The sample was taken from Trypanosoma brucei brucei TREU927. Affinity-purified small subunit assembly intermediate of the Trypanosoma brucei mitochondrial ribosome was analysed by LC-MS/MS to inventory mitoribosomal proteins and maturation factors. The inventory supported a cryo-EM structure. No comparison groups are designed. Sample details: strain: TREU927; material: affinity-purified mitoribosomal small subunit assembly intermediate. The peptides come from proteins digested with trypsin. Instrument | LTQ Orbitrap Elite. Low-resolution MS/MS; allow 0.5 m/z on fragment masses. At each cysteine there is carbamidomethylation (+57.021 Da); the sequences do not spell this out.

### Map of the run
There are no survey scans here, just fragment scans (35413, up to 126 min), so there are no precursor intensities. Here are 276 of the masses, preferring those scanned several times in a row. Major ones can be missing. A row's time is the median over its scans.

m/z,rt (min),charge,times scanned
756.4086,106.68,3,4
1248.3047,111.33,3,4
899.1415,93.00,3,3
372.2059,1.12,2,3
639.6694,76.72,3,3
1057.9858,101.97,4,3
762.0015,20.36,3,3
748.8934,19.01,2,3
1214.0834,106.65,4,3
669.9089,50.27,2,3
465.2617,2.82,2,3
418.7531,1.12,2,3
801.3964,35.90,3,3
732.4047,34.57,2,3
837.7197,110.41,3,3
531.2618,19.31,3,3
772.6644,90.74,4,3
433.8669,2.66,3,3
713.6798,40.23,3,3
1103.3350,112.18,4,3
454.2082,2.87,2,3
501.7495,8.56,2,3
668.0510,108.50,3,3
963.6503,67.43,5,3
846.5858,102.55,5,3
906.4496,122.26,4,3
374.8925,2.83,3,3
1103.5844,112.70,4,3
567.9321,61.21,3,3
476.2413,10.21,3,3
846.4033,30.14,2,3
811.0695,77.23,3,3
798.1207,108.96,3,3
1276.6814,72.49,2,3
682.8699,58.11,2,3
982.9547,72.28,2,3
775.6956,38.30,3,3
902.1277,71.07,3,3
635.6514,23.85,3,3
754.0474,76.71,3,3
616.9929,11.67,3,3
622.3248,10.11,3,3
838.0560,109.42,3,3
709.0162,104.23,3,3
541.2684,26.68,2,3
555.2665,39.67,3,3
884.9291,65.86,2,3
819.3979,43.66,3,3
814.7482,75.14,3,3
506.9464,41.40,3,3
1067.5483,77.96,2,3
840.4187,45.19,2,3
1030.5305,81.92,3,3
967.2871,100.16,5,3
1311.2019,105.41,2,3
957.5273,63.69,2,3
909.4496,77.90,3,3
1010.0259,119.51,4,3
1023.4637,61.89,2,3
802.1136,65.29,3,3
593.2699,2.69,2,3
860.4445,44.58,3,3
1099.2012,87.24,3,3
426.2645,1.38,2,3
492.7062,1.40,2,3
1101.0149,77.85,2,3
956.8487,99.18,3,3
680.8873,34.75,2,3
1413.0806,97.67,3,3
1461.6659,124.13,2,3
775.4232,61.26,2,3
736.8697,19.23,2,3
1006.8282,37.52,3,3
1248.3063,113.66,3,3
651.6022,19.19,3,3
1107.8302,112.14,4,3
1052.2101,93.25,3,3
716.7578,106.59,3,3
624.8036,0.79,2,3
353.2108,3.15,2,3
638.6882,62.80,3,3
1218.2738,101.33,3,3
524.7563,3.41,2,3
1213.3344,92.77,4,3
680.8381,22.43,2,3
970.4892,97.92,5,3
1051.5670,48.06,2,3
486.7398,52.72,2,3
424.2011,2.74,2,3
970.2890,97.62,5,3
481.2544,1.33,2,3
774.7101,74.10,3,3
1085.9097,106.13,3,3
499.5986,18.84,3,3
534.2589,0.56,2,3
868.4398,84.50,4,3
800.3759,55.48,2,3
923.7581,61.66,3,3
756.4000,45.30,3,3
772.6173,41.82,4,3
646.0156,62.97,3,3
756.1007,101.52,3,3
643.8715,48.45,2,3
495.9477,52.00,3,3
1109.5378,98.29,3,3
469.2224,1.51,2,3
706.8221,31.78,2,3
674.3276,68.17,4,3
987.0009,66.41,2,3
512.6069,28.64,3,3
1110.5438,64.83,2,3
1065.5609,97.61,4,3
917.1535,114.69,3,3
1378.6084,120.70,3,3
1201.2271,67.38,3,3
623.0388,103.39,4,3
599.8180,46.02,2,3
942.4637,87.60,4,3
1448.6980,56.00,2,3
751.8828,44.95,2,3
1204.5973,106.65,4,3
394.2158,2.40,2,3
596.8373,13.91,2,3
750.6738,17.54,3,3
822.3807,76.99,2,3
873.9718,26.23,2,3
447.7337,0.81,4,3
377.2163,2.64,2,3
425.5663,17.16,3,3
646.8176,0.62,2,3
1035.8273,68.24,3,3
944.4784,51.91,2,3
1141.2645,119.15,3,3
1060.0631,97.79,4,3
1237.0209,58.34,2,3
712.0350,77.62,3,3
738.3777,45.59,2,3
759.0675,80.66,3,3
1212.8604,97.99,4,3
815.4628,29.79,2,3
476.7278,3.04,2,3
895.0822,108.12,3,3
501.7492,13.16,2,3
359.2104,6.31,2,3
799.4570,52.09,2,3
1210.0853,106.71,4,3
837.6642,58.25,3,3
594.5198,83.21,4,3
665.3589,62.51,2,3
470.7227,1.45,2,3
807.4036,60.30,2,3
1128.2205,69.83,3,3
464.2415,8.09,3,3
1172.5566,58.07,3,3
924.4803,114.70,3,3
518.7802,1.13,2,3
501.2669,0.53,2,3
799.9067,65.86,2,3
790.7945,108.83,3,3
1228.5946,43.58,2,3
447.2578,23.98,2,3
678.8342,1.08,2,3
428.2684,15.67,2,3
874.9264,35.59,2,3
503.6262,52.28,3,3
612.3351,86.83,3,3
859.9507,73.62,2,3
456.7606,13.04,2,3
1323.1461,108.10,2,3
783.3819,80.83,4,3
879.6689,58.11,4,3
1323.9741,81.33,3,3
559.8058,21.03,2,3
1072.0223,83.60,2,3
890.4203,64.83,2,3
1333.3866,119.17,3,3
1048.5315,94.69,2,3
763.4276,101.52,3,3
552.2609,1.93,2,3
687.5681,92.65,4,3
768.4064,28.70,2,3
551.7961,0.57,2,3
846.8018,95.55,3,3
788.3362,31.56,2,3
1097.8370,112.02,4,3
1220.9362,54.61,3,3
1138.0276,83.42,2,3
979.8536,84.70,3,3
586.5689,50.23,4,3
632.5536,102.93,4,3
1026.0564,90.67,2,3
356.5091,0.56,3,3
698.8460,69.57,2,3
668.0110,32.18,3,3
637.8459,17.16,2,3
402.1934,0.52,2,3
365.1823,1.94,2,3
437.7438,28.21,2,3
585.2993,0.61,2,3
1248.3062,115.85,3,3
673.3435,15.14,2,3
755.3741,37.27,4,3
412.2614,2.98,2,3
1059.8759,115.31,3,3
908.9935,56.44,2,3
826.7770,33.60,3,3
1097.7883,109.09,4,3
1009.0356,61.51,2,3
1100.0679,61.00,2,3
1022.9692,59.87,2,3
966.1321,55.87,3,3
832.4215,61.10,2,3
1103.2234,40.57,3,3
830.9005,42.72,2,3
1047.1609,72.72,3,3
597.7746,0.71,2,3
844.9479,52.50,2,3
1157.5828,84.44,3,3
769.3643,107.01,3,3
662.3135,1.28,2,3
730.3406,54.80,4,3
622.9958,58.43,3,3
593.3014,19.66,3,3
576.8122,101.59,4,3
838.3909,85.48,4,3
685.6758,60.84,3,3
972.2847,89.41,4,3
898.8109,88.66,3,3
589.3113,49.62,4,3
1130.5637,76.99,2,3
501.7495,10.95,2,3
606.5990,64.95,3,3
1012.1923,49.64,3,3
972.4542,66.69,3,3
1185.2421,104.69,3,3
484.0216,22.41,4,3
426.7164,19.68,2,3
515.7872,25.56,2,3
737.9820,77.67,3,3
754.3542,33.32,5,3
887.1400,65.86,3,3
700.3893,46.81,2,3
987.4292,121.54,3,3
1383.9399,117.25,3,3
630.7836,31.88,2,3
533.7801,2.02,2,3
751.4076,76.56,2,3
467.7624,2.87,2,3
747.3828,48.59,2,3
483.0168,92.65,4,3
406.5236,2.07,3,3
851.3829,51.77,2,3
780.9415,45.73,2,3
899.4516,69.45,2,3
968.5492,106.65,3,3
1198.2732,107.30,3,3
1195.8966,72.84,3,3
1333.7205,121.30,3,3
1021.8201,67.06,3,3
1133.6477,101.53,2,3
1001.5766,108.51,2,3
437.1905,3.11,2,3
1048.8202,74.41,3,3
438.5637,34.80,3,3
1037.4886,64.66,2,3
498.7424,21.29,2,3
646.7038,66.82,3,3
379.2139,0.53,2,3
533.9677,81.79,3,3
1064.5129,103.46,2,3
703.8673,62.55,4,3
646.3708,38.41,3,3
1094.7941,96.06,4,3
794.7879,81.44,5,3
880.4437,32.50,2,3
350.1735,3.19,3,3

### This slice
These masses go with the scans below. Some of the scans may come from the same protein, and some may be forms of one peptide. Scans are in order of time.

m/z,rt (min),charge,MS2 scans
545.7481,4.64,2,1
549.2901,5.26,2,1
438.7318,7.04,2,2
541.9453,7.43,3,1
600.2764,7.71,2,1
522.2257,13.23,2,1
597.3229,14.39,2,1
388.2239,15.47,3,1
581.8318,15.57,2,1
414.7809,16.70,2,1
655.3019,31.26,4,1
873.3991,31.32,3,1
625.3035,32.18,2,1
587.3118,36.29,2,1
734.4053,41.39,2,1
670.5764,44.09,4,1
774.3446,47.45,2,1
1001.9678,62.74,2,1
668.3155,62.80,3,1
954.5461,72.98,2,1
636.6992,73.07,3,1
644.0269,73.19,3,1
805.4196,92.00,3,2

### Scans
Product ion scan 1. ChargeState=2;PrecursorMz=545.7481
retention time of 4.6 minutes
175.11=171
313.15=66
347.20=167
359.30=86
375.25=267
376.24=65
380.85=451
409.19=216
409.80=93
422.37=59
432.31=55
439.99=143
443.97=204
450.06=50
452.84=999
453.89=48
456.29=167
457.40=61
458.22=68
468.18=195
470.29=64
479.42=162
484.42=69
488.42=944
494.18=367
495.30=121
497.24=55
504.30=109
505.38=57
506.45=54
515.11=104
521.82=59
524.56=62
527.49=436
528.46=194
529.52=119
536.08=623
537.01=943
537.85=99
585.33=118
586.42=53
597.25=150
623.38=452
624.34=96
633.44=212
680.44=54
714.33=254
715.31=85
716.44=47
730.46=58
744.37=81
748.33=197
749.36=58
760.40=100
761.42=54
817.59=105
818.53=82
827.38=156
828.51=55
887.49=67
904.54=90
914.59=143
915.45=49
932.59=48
Sequence: DASGHEFATR
Chance of being right: 0.99
Peak assignments:
452.84	y8(2+)
488.42	y9(2+)
537.01	precursor-H2O(2+)
623.38	y5
380.85	y6(2+)
494.18	y4
409.19	y7(2+)
468.18	b5
175.11	y1
347.20	y3
597.25	b6
495.30	y4 13C
760.40	y6
624.34	y5 13C
904.54	y8
744.37	b7
887.49	y8-NH3
313.15	b4-H2O
761.42	y6 13C

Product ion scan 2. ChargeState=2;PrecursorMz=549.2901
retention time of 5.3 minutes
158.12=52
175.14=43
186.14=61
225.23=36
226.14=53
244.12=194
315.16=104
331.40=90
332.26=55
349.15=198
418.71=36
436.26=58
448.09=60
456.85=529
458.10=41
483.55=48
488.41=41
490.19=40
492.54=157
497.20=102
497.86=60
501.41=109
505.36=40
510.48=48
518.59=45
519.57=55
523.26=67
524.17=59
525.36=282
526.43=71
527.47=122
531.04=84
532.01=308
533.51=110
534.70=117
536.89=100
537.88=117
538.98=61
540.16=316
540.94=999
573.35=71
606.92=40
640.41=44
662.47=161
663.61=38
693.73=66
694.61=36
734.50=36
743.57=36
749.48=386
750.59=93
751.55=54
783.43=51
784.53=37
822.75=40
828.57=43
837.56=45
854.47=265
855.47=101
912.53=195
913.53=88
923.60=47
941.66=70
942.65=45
Sequence: NAYSHPLAPK
Chance of being right: 0.99
Peak assignments:
456.85	y8(2+)
749.48	y7
540.16	precursor-H2O(2+)
525.36	y5
854.47	b8
349.15	b3
912.53	y8
244.12	y2
662.47	y6
492.54	y9(2+)
315.16	y3
855.47	b8 13C
750.59	y7 13C
913.53	y8 13C
526.43	y5 13C
573.35	b5
186.14	b2
436.26	b4
226.14	y2-H2O
158.12	a2
783.43	b7
663.61	y6 13C

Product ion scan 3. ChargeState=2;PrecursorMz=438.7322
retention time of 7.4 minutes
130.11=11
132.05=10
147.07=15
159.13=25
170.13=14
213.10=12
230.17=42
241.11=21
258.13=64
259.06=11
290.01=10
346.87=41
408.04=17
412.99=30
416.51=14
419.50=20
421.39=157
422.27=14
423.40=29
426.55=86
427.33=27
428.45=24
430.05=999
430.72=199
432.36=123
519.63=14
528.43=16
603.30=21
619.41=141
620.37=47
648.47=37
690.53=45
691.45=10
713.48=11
Sequence: WATNTGVK
Chance of being right: 0.55
Peak assignments:
430.05	precursor-H2O(2+)
619.41	y6
258.13	b2
620.37	y6 13C
690.53	y7
230.17	a2
241.11	b2-NH3
603.30	a6
691.45	y7 13C

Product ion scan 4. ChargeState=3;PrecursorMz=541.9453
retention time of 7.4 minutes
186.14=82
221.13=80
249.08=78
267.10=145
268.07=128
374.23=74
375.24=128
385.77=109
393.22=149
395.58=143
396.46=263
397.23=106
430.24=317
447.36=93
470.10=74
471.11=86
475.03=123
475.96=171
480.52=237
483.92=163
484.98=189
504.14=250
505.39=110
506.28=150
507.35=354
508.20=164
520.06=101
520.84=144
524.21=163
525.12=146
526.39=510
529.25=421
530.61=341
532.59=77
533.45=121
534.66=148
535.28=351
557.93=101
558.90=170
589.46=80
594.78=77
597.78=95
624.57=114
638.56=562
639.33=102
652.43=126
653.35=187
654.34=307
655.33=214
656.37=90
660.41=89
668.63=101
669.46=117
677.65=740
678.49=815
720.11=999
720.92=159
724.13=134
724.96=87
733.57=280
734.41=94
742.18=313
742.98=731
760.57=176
Sequence: NAYSHPLAPKDPASR
Chance of being right: 0.99
Peak assignments:
720.11	y13(2+)
638.56	y12(2+)
526.39	y10(2+)
430.24	y4
385.77	y7(2+)
597.78	b11(2+)
186.14	b2
594.78	y11(2+)

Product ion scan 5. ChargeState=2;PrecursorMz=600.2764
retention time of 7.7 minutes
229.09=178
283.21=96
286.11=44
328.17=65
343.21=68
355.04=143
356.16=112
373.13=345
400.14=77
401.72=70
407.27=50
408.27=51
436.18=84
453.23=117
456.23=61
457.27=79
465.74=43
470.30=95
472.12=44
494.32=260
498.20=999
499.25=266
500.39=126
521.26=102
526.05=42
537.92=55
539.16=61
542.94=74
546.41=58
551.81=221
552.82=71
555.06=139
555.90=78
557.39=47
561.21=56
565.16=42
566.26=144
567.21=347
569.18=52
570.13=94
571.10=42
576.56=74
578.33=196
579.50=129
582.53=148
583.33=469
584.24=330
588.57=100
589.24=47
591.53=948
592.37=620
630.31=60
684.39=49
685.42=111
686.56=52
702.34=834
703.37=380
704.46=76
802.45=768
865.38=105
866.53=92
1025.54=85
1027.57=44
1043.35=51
Sequence: RETLSDYCR
Chance of being right: 0.99
Peak assignments:
498.20	y3
591.53	precursor-H2O(2+)
702.34	b6
703.37	b6 13C
499.25	y3 13C
685.42	b6-NH3
865.38	b7
1025.54	b8
569.18	b5-H2O
686.56	b6-NH3 13C
1043.35	y8
407.27	y6(2+)
684.39	b6-H2O
286.11	b2

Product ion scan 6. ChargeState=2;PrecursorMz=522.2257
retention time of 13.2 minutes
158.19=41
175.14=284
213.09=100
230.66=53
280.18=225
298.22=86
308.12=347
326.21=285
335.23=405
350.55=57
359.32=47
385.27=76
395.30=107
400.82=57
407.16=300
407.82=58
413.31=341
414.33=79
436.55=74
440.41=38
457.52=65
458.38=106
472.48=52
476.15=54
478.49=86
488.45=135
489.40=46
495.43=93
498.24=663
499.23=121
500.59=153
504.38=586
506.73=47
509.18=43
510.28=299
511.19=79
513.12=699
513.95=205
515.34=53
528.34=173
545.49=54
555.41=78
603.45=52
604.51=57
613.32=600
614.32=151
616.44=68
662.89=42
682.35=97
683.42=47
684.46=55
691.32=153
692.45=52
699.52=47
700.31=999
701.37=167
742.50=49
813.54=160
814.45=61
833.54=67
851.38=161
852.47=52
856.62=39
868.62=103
Sequence: ETLSDYCR
Chance of being right: 0.99
Peak assignments:
700.31	y5
513.12	precursor-H2O(2+)
498.24	y3
613.32	y4
335.23	y2
413.31	b4-H2O
407.16	y6(2+)
326.21	b3-H2O
175.14	y1
528.34	b5-H2O
701.37	y5 13C
851.38	b7-H2O
813.54	y6
691.32	b6-H2O
614.32	y4 13C
499.23	y3 13C
213.09	b2-H2O
682.35	y5-H2O
298.22	y4-H2O(2+)
414.33	b4-H2O 13C
814.45	y6 13C
692.45	b6-H2O 13C
852.47	b7-H2O 13C
683.42	y5-H2O 13C
158.19	y1-NH3

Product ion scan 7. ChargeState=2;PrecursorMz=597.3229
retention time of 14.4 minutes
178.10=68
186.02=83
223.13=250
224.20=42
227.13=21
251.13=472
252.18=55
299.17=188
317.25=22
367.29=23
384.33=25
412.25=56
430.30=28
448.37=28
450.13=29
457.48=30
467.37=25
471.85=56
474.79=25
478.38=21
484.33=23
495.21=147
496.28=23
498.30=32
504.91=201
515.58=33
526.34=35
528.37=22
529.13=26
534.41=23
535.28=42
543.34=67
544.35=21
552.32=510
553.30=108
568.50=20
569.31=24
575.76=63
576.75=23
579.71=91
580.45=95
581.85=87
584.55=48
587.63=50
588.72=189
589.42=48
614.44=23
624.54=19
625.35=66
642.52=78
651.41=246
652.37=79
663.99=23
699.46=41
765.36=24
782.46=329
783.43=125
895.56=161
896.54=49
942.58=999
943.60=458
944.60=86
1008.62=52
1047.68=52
Sequence: GQLLMVGPNHK
Chance of being right: 0.90
Peak assignments:
552.32	y5
782.46	y7
651.41	y6
504.91	y9(2+)
299.17	b3
895.56	y8
495.21	y4
783.43	y7 13C
553.30	y5 13C
186.02	b2
652.37	y6 13C
642.52	b6
543.34	b5
625.35	b6-NH3
412.25	b4
1008.62	y9
1047.68	b10
896.54	y8 13C
535.28	y5-NH3
699.46	b7
526.34	b5-NH3
448.37	y8(2+)
384.33	a4
765.36	y7-NH3
496.28	y4 13C
614.44	a6
544.35	b5 13C
478.38	y4-NH3
624.54	b6-H2O

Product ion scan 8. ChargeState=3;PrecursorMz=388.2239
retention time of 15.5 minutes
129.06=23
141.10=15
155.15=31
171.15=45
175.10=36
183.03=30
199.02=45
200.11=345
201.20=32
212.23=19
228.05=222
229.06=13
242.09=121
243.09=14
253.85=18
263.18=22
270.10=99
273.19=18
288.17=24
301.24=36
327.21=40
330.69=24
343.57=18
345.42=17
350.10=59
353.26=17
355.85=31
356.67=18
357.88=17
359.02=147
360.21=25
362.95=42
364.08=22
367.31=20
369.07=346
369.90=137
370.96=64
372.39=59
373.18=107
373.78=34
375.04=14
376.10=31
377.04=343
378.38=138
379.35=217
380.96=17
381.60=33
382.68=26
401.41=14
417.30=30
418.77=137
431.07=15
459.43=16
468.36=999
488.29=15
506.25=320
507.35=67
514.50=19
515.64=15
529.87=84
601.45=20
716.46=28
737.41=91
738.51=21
Sequence: NIVVPDAVHAK
Chance of being right: 0.90
Peak assignments:
468.36	y9(2+)
369.07	y7(2+)
200.11	a2 or y2-H2O
228.05	b2
418.77	y8(2+)
737.41	y7
327.21	b3
129.06	y1-H2O
263.18	y5(2+)
738.51	y7 13C

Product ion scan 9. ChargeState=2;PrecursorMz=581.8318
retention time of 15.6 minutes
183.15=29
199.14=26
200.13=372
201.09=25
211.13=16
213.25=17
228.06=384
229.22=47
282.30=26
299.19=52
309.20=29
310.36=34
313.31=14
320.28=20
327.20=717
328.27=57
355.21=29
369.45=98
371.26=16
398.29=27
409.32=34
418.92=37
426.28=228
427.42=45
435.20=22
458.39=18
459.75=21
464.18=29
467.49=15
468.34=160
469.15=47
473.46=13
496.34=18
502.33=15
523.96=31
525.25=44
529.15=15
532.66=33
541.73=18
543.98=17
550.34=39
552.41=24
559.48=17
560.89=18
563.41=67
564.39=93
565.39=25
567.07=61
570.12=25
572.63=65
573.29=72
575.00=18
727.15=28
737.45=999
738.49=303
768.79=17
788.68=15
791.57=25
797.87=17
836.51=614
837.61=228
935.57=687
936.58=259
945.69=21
Same neutral mass as scan 8, in a different charge state and at about the same time. Shared peaks include scan 8's b2, b3, y7, y7(2+), y8(2+) and y9(2+).
Sequence: NIVVPDAVHAK
Chance of being right: 0.99
Peak assignments:
737.45	y7
327.20	b3
935.57	y9
836.51	y8
228.06	b2
200.13	a2
738.49	y7 13C
936.58	y9 13C
837.61	y8 13C
426.28	b4
468.34	y9(2+)
369.45	y7(2+)
299.19	a3
427.42	b4 13C
525.25	y5
418.92	y8(2+)
409.32	b4-NH3
355.21	y3
309.20	b3-H2O
398.29	a4
211.13	b2-NH3

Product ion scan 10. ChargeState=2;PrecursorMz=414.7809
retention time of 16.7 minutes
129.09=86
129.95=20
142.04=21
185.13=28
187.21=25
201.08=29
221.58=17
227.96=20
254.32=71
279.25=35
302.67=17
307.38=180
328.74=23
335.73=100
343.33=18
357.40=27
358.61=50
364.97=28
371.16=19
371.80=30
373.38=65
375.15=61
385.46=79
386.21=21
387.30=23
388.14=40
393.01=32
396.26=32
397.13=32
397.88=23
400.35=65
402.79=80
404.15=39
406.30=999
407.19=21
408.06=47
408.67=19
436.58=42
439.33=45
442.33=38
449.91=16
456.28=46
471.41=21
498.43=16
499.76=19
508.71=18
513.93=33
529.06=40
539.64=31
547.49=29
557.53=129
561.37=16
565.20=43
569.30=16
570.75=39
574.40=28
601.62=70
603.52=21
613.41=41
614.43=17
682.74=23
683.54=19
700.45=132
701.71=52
Sequence: KVLDLIK
Chance of being right: 0.95
Peak assignments:
700.45	y6
129.09	y1-H2O
373.38	y3
456.28	b4
439.33	b4-NH3

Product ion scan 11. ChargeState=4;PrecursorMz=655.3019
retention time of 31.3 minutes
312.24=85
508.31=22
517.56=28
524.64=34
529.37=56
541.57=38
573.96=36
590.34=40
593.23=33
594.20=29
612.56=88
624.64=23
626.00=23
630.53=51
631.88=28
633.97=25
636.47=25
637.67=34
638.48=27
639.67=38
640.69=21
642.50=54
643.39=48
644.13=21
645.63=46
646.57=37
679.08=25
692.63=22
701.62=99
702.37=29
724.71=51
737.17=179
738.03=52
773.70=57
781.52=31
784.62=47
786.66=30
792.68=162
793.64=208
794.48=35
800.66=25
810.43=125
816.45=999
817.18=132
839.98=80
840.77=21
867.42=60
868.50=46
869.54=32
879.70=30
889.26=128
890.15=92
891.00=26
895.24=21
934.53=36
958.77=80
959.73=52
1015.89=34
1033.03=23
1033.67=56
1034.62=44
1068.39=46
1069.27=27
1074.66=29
Sequence: TAAGFHYDAVIATNHCADLYDHR
Chance of being right: 0.99
Peak assignments:
816.45	y21(3+)
793.64	y13(2+)
737.17	y12(2+)
792.68	y20(3+)
889.26	y7
701.62	y11(2+)
890.15	y7 13C
312.24	y2
958.77	b18(2+)
1033.67	b10
1034.62	b10 13C
590.34	y4
934.53	b9

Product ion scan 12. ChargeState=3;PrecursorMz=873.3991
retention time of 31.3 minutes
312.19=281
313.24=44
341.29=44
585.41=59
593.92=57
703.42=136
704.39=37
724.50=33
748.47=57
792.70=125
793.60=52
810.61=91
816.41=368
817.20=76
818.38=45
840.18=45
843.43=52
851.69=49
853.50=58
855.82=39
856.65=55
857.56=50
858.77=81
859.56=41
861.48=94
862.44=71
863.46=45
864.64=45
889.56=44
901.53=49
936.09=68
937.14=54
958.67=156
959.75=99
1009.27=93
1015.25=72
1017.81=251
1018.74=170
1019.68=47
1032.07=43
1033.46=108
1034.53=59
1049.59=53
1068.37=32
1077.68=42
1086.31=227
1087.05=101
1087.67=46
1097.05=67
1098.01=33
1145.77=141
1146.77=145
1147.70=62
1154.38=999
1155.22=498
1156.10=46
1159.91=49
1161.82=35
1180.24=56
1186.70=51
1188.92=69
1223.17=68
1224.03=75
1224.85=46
Same neutral mass as scan 11, in a different charge state and at about the same time. The peaks in common include that scan's b10, b18(2+), y2, y7, y20(3+) and y21(3+).
Sequence: TAAGFHYDAVIATNHCADLYDHR
Chance of being right: 0.99
Peak assignments:
1154.38	b21(2+)
816.41	y21(3+)
312.19	y2
1017.81	y17(2+)
1086.31	y18(2+)
958.67	b18(2+)
1146.77	b11
703.42	y5
792.70	y20(3+)
1033.46	b10
936.09	y16(2+)
1147.70	b11 13C
585.41	b6
1034.53	b10 13C
748.47	b7
1049.59	y8
1186.70	y9
889.56	y7
704.39	y5 13C

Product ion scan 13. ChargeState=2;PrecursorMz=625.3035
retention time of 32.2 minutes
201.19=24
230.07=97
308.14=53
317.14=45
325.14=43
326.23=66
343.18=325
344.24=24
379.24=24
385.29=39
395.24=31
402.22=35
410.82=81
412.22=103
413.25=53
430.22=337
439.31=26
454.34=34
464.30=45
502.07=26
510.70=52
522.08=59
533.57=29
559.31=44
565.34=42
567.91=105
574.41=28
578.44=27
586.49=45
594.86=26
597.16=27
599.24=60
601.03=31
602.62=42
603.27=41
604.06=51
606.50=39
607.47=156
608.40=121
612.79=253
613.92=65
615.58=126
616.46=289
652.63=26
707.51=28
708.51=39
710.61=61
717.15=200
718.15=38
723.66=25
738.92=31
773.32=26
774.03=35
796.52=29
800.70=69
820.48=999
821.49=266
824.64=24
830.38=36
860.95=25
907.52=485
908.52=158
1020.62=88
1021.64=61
Sequence: NDLSPVCFAAR
Chance of being right: 0.99
Peak assignments:
820.48	y7
907.52	y8
430.22	b4
343.18	b3
616.46	precursor-H2O(2+)
821.49	y7 13C
908.52	y8 13C
412.22	b4-H2O
230.07	b2
1020.62	y9
410.82	y7(2+)
326.23	b3-NH3
1021.64	y9 13C
317.14	y3
464.30	y4
325.14	b3-H2O
402.22	a4

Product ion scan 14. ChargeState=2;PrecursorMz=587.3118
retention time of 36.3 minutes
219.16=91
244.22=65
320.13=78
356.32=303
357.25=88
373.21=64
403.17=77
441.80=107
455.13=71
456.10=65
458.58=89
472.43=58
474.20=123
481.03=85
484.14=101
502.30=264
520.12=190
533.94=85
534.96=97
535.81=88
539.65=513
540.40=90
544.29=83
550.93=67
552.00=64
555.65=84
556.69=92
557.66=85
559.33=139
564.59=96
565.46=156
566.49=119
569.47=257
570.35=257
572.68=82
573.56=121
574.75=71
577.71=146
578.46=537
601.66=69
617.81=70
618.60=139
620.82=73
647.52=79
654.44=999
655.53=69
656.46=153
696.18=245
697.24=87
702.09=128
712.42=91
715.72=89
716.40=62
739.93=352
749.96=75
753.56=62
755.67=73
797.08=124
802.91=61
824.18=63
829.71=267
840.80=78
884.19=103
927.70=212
Sequence: DMSSVPVTLPK
Chance of being right: 0.99
Peak assignments:
654.44	y6
578.46	precursor-H2O(2+)
502.30	b5-H2O
927.70	y9
520.12	b5
219.16	a2
540.40	y5-NH3
403.17	b4-H2O
655.53	y6 13C
244.22	y2
753.56	y7
716.40	b7

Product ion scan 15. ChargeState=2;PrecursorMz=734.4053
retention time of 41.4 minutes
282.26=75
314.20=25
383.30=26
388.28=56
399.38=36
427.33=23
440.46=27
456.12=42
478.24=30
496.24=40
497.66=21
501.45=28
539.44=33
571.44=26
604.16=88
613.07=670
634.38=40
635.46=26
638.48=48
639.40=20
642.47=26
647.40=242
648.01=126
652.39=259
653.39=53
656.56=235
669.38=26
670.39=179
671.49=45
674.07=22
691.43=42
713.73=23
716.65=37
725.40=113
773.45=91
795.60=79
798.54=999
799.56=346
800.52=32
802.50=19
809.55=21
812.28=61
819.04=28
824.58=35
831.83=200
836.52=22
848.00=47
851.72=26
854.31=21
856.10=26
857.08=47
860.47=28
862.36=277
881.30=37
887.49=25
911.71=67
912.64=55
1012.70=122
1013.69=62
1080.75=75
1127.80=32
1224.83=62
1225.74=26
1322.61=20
Sequence: VGSPDTLPAEILQK
Chance of being right: 0.99
Peak assignments:
798.54	y7
613.07	y11(2+)
799.56	y7 13C
652.39	b7-H2O
647.40	y12-H2O(2+)
656.56	y12(2+)
670.39	b7
1012.70	y9
725.40	precursor-H2O(2+)
604.16	y11-H2O(2+)
1080.75	b11
911.71	y8
1224.83	y11
1013.69	y9 13C
388.28	y3
653.39	b7-H2O 13C
671.49	b7 13C
539.44	b6-H2O
1127.80	y10
501.45	y4
642.47	a7
1225.74	y11 13C

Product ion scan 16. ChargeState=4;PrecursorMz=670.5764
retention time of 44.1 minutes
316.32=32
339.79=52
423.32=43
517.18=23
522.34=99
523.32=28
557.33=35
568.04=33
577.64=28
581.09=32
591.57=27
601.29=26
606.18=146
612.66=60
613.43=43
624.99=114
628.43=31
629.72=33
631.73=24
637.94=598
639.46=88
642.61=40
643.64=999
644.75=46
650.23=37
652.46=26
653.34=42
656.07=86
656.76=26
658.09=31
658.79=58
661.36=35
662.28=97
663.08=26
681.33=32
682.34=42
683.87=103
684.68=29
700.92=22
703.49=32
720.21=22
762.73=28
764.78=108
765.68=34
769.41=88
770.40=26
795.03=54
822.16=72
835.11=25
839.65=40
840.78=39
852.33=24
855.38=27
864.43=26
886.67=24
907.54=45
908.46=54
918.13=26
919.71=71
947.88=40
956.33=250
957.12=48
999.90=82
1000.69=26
Sequence: HVADVCSPGNDGFIGDFDIPKPPPK
Chance of being right: 0.90
Peak assignments:
637.94	y18(3+)
956.33	y18(2+)
606.18	y11(2+)
764.78	y14(2+)
522.34	b5
662.28	y12(2+)
769.41	b7
999.90	y19(2+) or b19-H2O(2+)
423.32	b4
682.34	b6
523.32	b5 13C
770.40	b7 13C

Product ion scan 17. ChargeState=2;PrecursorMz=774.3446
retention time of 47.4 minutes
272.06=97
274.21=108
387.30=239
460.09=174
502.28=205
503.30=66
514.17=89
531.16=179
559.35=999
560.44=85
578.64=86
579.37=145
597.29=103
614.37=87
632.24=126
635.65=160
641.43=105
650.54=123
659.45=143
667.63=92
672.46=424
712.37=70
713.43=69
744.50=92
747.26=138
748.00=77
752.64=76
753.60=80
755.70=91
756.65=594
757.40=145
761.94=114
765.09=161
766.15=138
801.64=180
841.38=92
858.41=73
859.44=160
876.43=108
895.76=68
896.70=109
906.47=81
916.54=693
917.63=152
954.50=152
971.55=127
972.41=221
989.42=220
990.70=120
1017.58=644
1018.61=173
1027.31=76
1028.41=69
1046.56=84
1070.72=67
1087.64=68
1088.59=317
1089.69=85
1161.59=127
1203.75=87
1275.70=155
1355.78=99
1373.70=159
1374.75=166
Sequence: DDNDATDELGDLVR
Chance of being right: 0.99
Peak assignments:
559.35	y5
916.54	y8
1017.58	y9
672.46	y6
1088.59	y10
387.30	y3
972.41	b9-NH3
989.42	b9
502.28	y4
531.16	b5
460.09	b4
1018.61	y9 13C
1374.75	b13 13C
1373.70	b13
917.63	y8 13C
659.45	y12(2+)
747.26	b7
1161.59	b11
632.24	b6
274.21	y2
876.43	b8
514.17	b5-NH3
1203.75	y11
1089.69	y10 13C
560.44	y5 13C
1046.56	b10
858.41	b8-H2O
1070.72	y10-H2O

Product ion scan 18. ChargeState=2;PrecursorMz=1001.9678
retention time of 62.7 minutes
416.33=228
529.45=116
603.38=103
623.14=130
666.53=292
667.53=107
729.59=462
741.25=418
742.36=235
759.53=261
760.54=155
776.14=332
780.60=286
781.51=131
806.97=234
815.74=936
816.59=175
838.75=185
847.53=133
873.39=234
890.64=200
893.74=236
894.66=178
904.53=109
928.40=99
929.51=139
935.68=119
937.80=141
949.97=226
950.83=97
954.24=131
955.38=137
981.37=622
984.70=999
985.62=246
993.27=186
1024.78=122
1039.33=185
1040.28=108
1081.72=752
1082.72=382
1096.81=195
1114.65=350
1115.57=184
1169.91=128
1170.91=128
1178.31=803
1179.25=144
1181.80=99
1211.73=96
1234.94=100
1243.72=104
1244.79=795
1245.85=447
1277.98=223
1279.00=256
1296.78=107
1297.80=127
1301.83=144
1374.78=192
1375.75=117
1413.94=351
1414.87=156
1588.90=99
Sequence: EEDGDNVYGMLNHILQR
Chance of being right: 0.99
Peak assignments:
815.74	y14(2+)
1244.79	y10
1081.72	y9
729.59	y12(2+)
1245.85	y10 13C
1082.72	y9 13C
666.53	y5
780.60	y6
759.53	b7
893.74	y7
416.33	y3
993.27	precursor-H2O(2+)
760.54	b7 13C
937.80	y16(2+)
781.51	y6 13C
623.14	y10(2+)
1024.78	y8
529.45	y4
904.53	b8-H2O
667.53	y5 13C

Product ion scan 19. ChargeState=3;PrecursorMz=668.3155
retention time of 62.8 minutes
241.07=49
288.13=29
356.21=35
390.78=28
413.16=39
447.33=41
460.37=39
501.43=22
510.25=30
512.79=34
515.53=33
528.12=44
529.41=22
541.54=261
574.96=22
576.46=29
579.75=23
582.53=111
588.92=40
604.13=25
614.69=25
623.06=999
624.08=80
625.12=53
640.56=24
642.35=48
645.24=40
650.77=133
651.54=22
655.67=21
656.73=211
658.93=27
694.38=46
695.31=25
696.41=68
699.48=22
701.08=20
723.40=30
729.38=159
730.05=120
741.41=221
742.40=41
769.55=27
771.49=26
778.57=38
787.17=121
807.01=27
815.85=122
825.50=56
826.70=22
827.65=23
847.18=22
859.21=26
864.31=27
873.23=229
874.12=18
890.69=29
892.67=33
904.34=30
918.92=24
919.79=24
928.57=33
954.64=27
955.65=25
The same neutral mass as scan 18, at another charge and at about the same time. The peaks in common include that scan's y4, y10(2+) and y14(2+).
Sequence: EEDGDNVYGMLNHILQR
Chance of being right: 0.99
Peak assignments:
623.06	y10(2+)
541.54	y9(2+)
873.23	y15(2+)
741.41	b7-H2O
815.85	y14(2+)
787.17	y13(2+)
582.53	y15(3+)
742.40	b7-H2O 13C
413.16	b4-H2O
512.79	y8(2+)
529.41	y4

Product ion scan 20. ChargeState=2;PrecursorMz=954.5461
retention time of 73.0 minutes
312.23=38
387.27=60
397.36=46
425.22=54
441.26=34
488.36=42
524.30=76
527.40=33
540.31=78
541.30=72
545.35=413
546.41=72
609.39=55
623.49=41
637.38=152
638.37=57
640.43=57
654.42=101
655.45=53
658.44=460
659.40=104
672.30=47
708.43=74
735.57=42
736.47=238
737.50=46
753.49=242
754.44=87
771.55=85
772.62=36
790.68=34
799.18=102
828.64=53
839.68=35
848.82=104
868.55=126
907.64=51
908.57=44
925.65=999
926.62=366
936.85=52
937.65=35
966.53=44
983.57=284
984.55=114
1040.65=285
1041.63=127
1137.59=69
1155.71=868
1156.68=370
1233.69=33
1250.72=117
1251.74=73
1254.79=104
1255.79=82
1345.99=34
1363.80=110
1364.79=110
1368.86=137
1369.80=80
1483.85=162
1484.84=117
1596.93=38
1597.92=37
Sequence: VLVLDNVDDPGLLGTVLR
Chance of being right: 0.99
Peak assignments:
925.65	y9
1155.71	y11
658.44	y6
545.35	y5
1156.68	y11 13C
926.62	y9 13C
1040.65	y10
983.57	b9
753.49	b7
736.47	b7-NH3
1483.85	y14
637.38	b6-NH3
1368.86	y13
1041.63	y10 13C
868.55	b8
1250.72	b12
1484.84	y14 13C
984.55	b9 13C
1363.80	b13
1364.79	b13 13C
659.40	y6 13C
848.82	y16(2+)
1254.79	y12
799.18	y15(2+)
654.42	b6
754.44	b7 13C
771.55	y7
1255.79	y12 13C
1369.80	y13 13C
540.31	b5
1251.74	b12 13C
546.41	y5 13C
1137.59	b11
387.27	y3
640.43	y6-H2O
638.37	b6-NH3 13C
425.22	b4
655.45	b6 13C
828.64	y8
907.64	y9-H2O
397.36	a4
737.50	b7-NH3 13C
966.53	b9-NH3
488.36	y4
735.57	b7-H2O
1596.93	y15
312.23	b3
1597.92	y15 13C
772.62	y7 13C
1233.69	b12-NH3
527.40	y5-H2O

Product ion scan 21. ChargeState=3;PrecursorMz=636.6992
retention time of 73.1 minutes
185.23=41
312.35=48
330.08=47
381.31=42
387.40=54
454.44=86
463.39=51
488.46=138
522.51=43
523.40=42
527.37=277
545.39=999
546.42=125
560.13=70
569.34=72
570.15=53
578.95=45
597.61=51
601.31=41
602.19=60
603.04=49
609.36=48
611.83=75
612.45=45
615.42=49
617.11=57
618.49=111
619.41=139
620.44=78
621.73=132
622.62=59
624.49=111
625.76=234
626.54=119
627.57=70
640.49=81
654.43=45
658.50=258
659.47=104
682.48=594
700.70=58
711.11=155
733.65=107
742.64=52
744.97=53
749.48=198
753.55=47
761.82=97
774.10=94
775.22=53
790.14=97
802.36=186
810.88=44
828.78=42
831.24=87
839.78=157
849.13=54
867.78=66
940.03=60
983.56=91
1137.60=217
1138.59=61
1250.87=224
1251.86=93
Same neutral mass as scan 20, in a different charge state and at about the same time. Recurring here: that scan's b3, b6, b9, b11, y3, y4, y5 and y6.
Sequence: VLVLDNVDDPGLLGTVLR
Chance of being right: 0.99
Peak assignments:
545.39	y5
682.48	b13(2+)
527.37	y5-H2O
658.50	y6
625.76	b12(2+)
1137.60	b11
711.11	b14(2+)
488.46	y4
546.42	y5 13C
733.65	y14-H2O(2+)
659.47	y6 13C
790.14	y15-H2O(2+)
761.82	b15(2+)
983.56	b9
454.44	y9-H2O(2+)
640.49	y6-H2O
867.78	b17(2+)
1138.59	b11 13C
387.40	y3
742.64	y14(2+)
463.39	y9(2+)
312.35	b3
654.43	b6
185.23	a2

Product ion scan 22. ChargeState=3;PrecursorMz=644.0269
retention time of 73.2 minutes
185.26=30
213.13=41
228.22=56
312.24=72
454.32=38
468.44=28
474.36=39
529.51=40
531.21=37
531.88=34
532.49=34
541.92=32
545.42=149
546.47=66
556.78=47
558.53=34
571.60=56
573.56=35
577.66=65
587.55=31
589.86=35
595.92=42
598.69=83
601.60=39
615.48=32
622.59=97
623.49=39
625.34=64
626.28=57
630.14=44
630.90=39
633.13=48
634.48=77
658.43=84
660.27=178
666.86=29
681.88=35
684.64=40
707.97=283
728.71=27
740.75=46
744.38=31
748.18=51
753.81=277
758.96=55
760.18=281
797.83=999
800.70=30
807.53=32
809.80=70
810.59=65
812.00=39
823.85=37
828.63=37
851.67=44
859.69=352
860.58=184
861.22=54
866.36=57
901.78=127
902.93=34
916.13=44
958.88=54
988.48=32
Sequence: VLVLDNVDDPGLLGTVLR and a sodium ion in place of a proton (+21.982 Da), position not fixed by the fragments
Chance of being right: 0.40
Alternative assignments: PITFYTKTSFENLLKK 0.15
Peak assignments under the best match:
859.69	y16(2+)
753.81	y14(2+)
545.42	y5
658.43	y6
312.24	b3
546.47	y5 13C
916.13	y17(2+)
213.13	b2
828.63	y8

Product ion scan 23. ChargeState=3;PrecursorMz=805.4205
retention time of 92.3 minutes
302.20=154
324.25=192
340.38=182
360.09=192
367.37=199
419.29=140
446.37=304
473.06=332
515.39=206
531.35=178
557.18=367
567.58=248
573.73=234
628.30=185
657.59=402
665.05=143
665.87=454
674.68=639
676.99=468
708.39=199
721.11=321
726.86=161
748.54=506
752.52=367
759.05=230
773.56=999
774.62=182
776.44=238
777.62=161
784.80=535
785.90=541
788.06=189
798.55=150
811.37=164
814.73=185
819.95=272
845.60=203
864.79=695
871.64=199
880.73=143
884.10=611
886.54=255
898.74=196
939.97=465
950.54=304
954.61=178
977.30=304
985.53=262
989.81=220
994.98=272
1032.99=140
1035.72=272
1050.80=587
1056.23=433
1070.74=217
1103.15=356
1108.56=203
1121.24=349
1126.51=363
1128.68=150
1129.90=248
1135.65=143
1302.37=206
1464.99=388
Sequence: not identified

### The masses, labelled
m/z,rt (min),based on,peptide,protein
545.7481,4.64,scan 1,DASGHEFATR,40S ribosomal protein S4 (Q386F2)
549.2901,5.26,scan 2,NAYSHPLAPK,tRNA/rRNA methyltransferase SpoU type domain-containing protein (Q38DC9)
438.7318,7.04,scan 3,WATNTGVK (uncertain),"tRNA/rRNA methyltransferase SpoU type domain-containing protein (Q38DC9), if the peptide is right"
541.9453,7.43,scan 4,NAYSHPLAPKDPASR,tRNA/rRNA methyltransferase SpoU type domain-containing protein (Q38DC9)
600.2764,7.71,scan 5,RETLSDYCR,tRNA/rRNA methyltransferase SpoU type domain-containing protein (Q38DC9)
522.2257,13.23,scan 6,ETLSDYCR,tRNA/rRNA methyltransferase SpoU type domain-containing protein (Q38DC9)
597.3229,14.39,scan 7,GQLLMVGPNHK,tRNA/rRNA methyltransferase SpoU type domain-containing protein (Q38DC9)
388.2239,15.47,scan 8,NIVVPDAVHAK,tRNA/rRNA methyltransferase SpoU type domain-containing protein (Q38DC9)
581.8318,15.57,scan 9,NIVVPDAVHAK,tRNA/rRNA methyltransferase SpoU type domain-containing protein (Q38DC9)
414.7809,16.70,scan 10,KVLDLIK,40S ribosomal protein S4 (Q386F2)
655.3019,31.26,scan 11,TAAGFHYDAVIATNHCADLYDHR,tRNA/rRNA methyltransferase SpoU type domain-containing protein (Q38DC9)
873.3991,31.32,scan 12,TAAGFHYDAVIATNHCADLYDHR,tRNA/rRNA methyltransferase SpoU type domain-containing protein (Q38DC9)
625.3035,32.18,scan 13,NDLSPVCFAAR,tRNA/rRNA methyltransferase SpoU type domain-containing protein (Q38DC9)
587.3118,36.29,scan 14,DMSSVPVTLPK,40S ribosomal protein S4 (Q386F2)
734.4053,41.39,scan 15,VGSPDTLPAEILQK,tRNA/rRNA methyltransferase SpoU type domain-containing protein (Q38DC9)
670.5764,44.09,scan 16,HVADVCSPGNDGFIGDFDIPKPPPK,tRNA/rRNA methyltransferase SpoU type domain-containing protein (Q38DC9)
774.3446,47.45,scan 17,DDNDATDELGDLVR,tRNA/rRNA methyltransferase SpoU type domain-containing protein (Q38DC9)
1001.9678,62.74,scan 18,EEDGDNVYGMLNHILQR,tRNA/rRNA methyltransferase SpoU type domain-containing protein (Q38DC9)
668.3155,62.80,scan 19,EEDGDNVYGMLNHILQR,tRNA/rRNA methyltransferase SpoU type domain-containing protein (Q38DC9)
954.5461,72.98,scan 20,VLVLDNVDDPGLLGTVLR,tRNA/rRNA methyltransferase SpoU type domain-containing protein (Q38DC9)
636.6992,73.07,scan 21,VLVLDNVDDPGLLGTVLR,tRNA/rRNA methyltransferase SpoU type domain-containing protein (Q38DC9)
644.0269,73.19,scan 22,VLVLDNVDDPGLLGTVLR with a sodium ion in place of a proton (+21.982 Da) (unlocalised) (only a guess),"tRNA/rRNA methyltransferase SpoU type domain-containing protein (Q38DC9), if the peptide is right"
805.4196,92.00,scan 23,not assigned,-

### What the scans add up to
- Scans 1, 10 and 14: 3 peptides of 40S ribosomal protein S4 (Tb11.02.1085, Q386F2). These scans cover residues 165-171, 209-218 and 228-238 of its 273 residues.
- Scans 2, 4, 5, 6, 7, 8, 9, 11, 12, 13, 15, 16, 17, 18, 19, 20 and 21: 13 peptides of tRNA/rRNA methyltransferase SpoU type domain-containing protein (Tb09.211.3800, Q38DC9). These scans cover residues 67-106, 202-226, 239-279, 300-341, 364-372 and 382-392 of its 586 residues. Scans 3 and 22 may belong here too.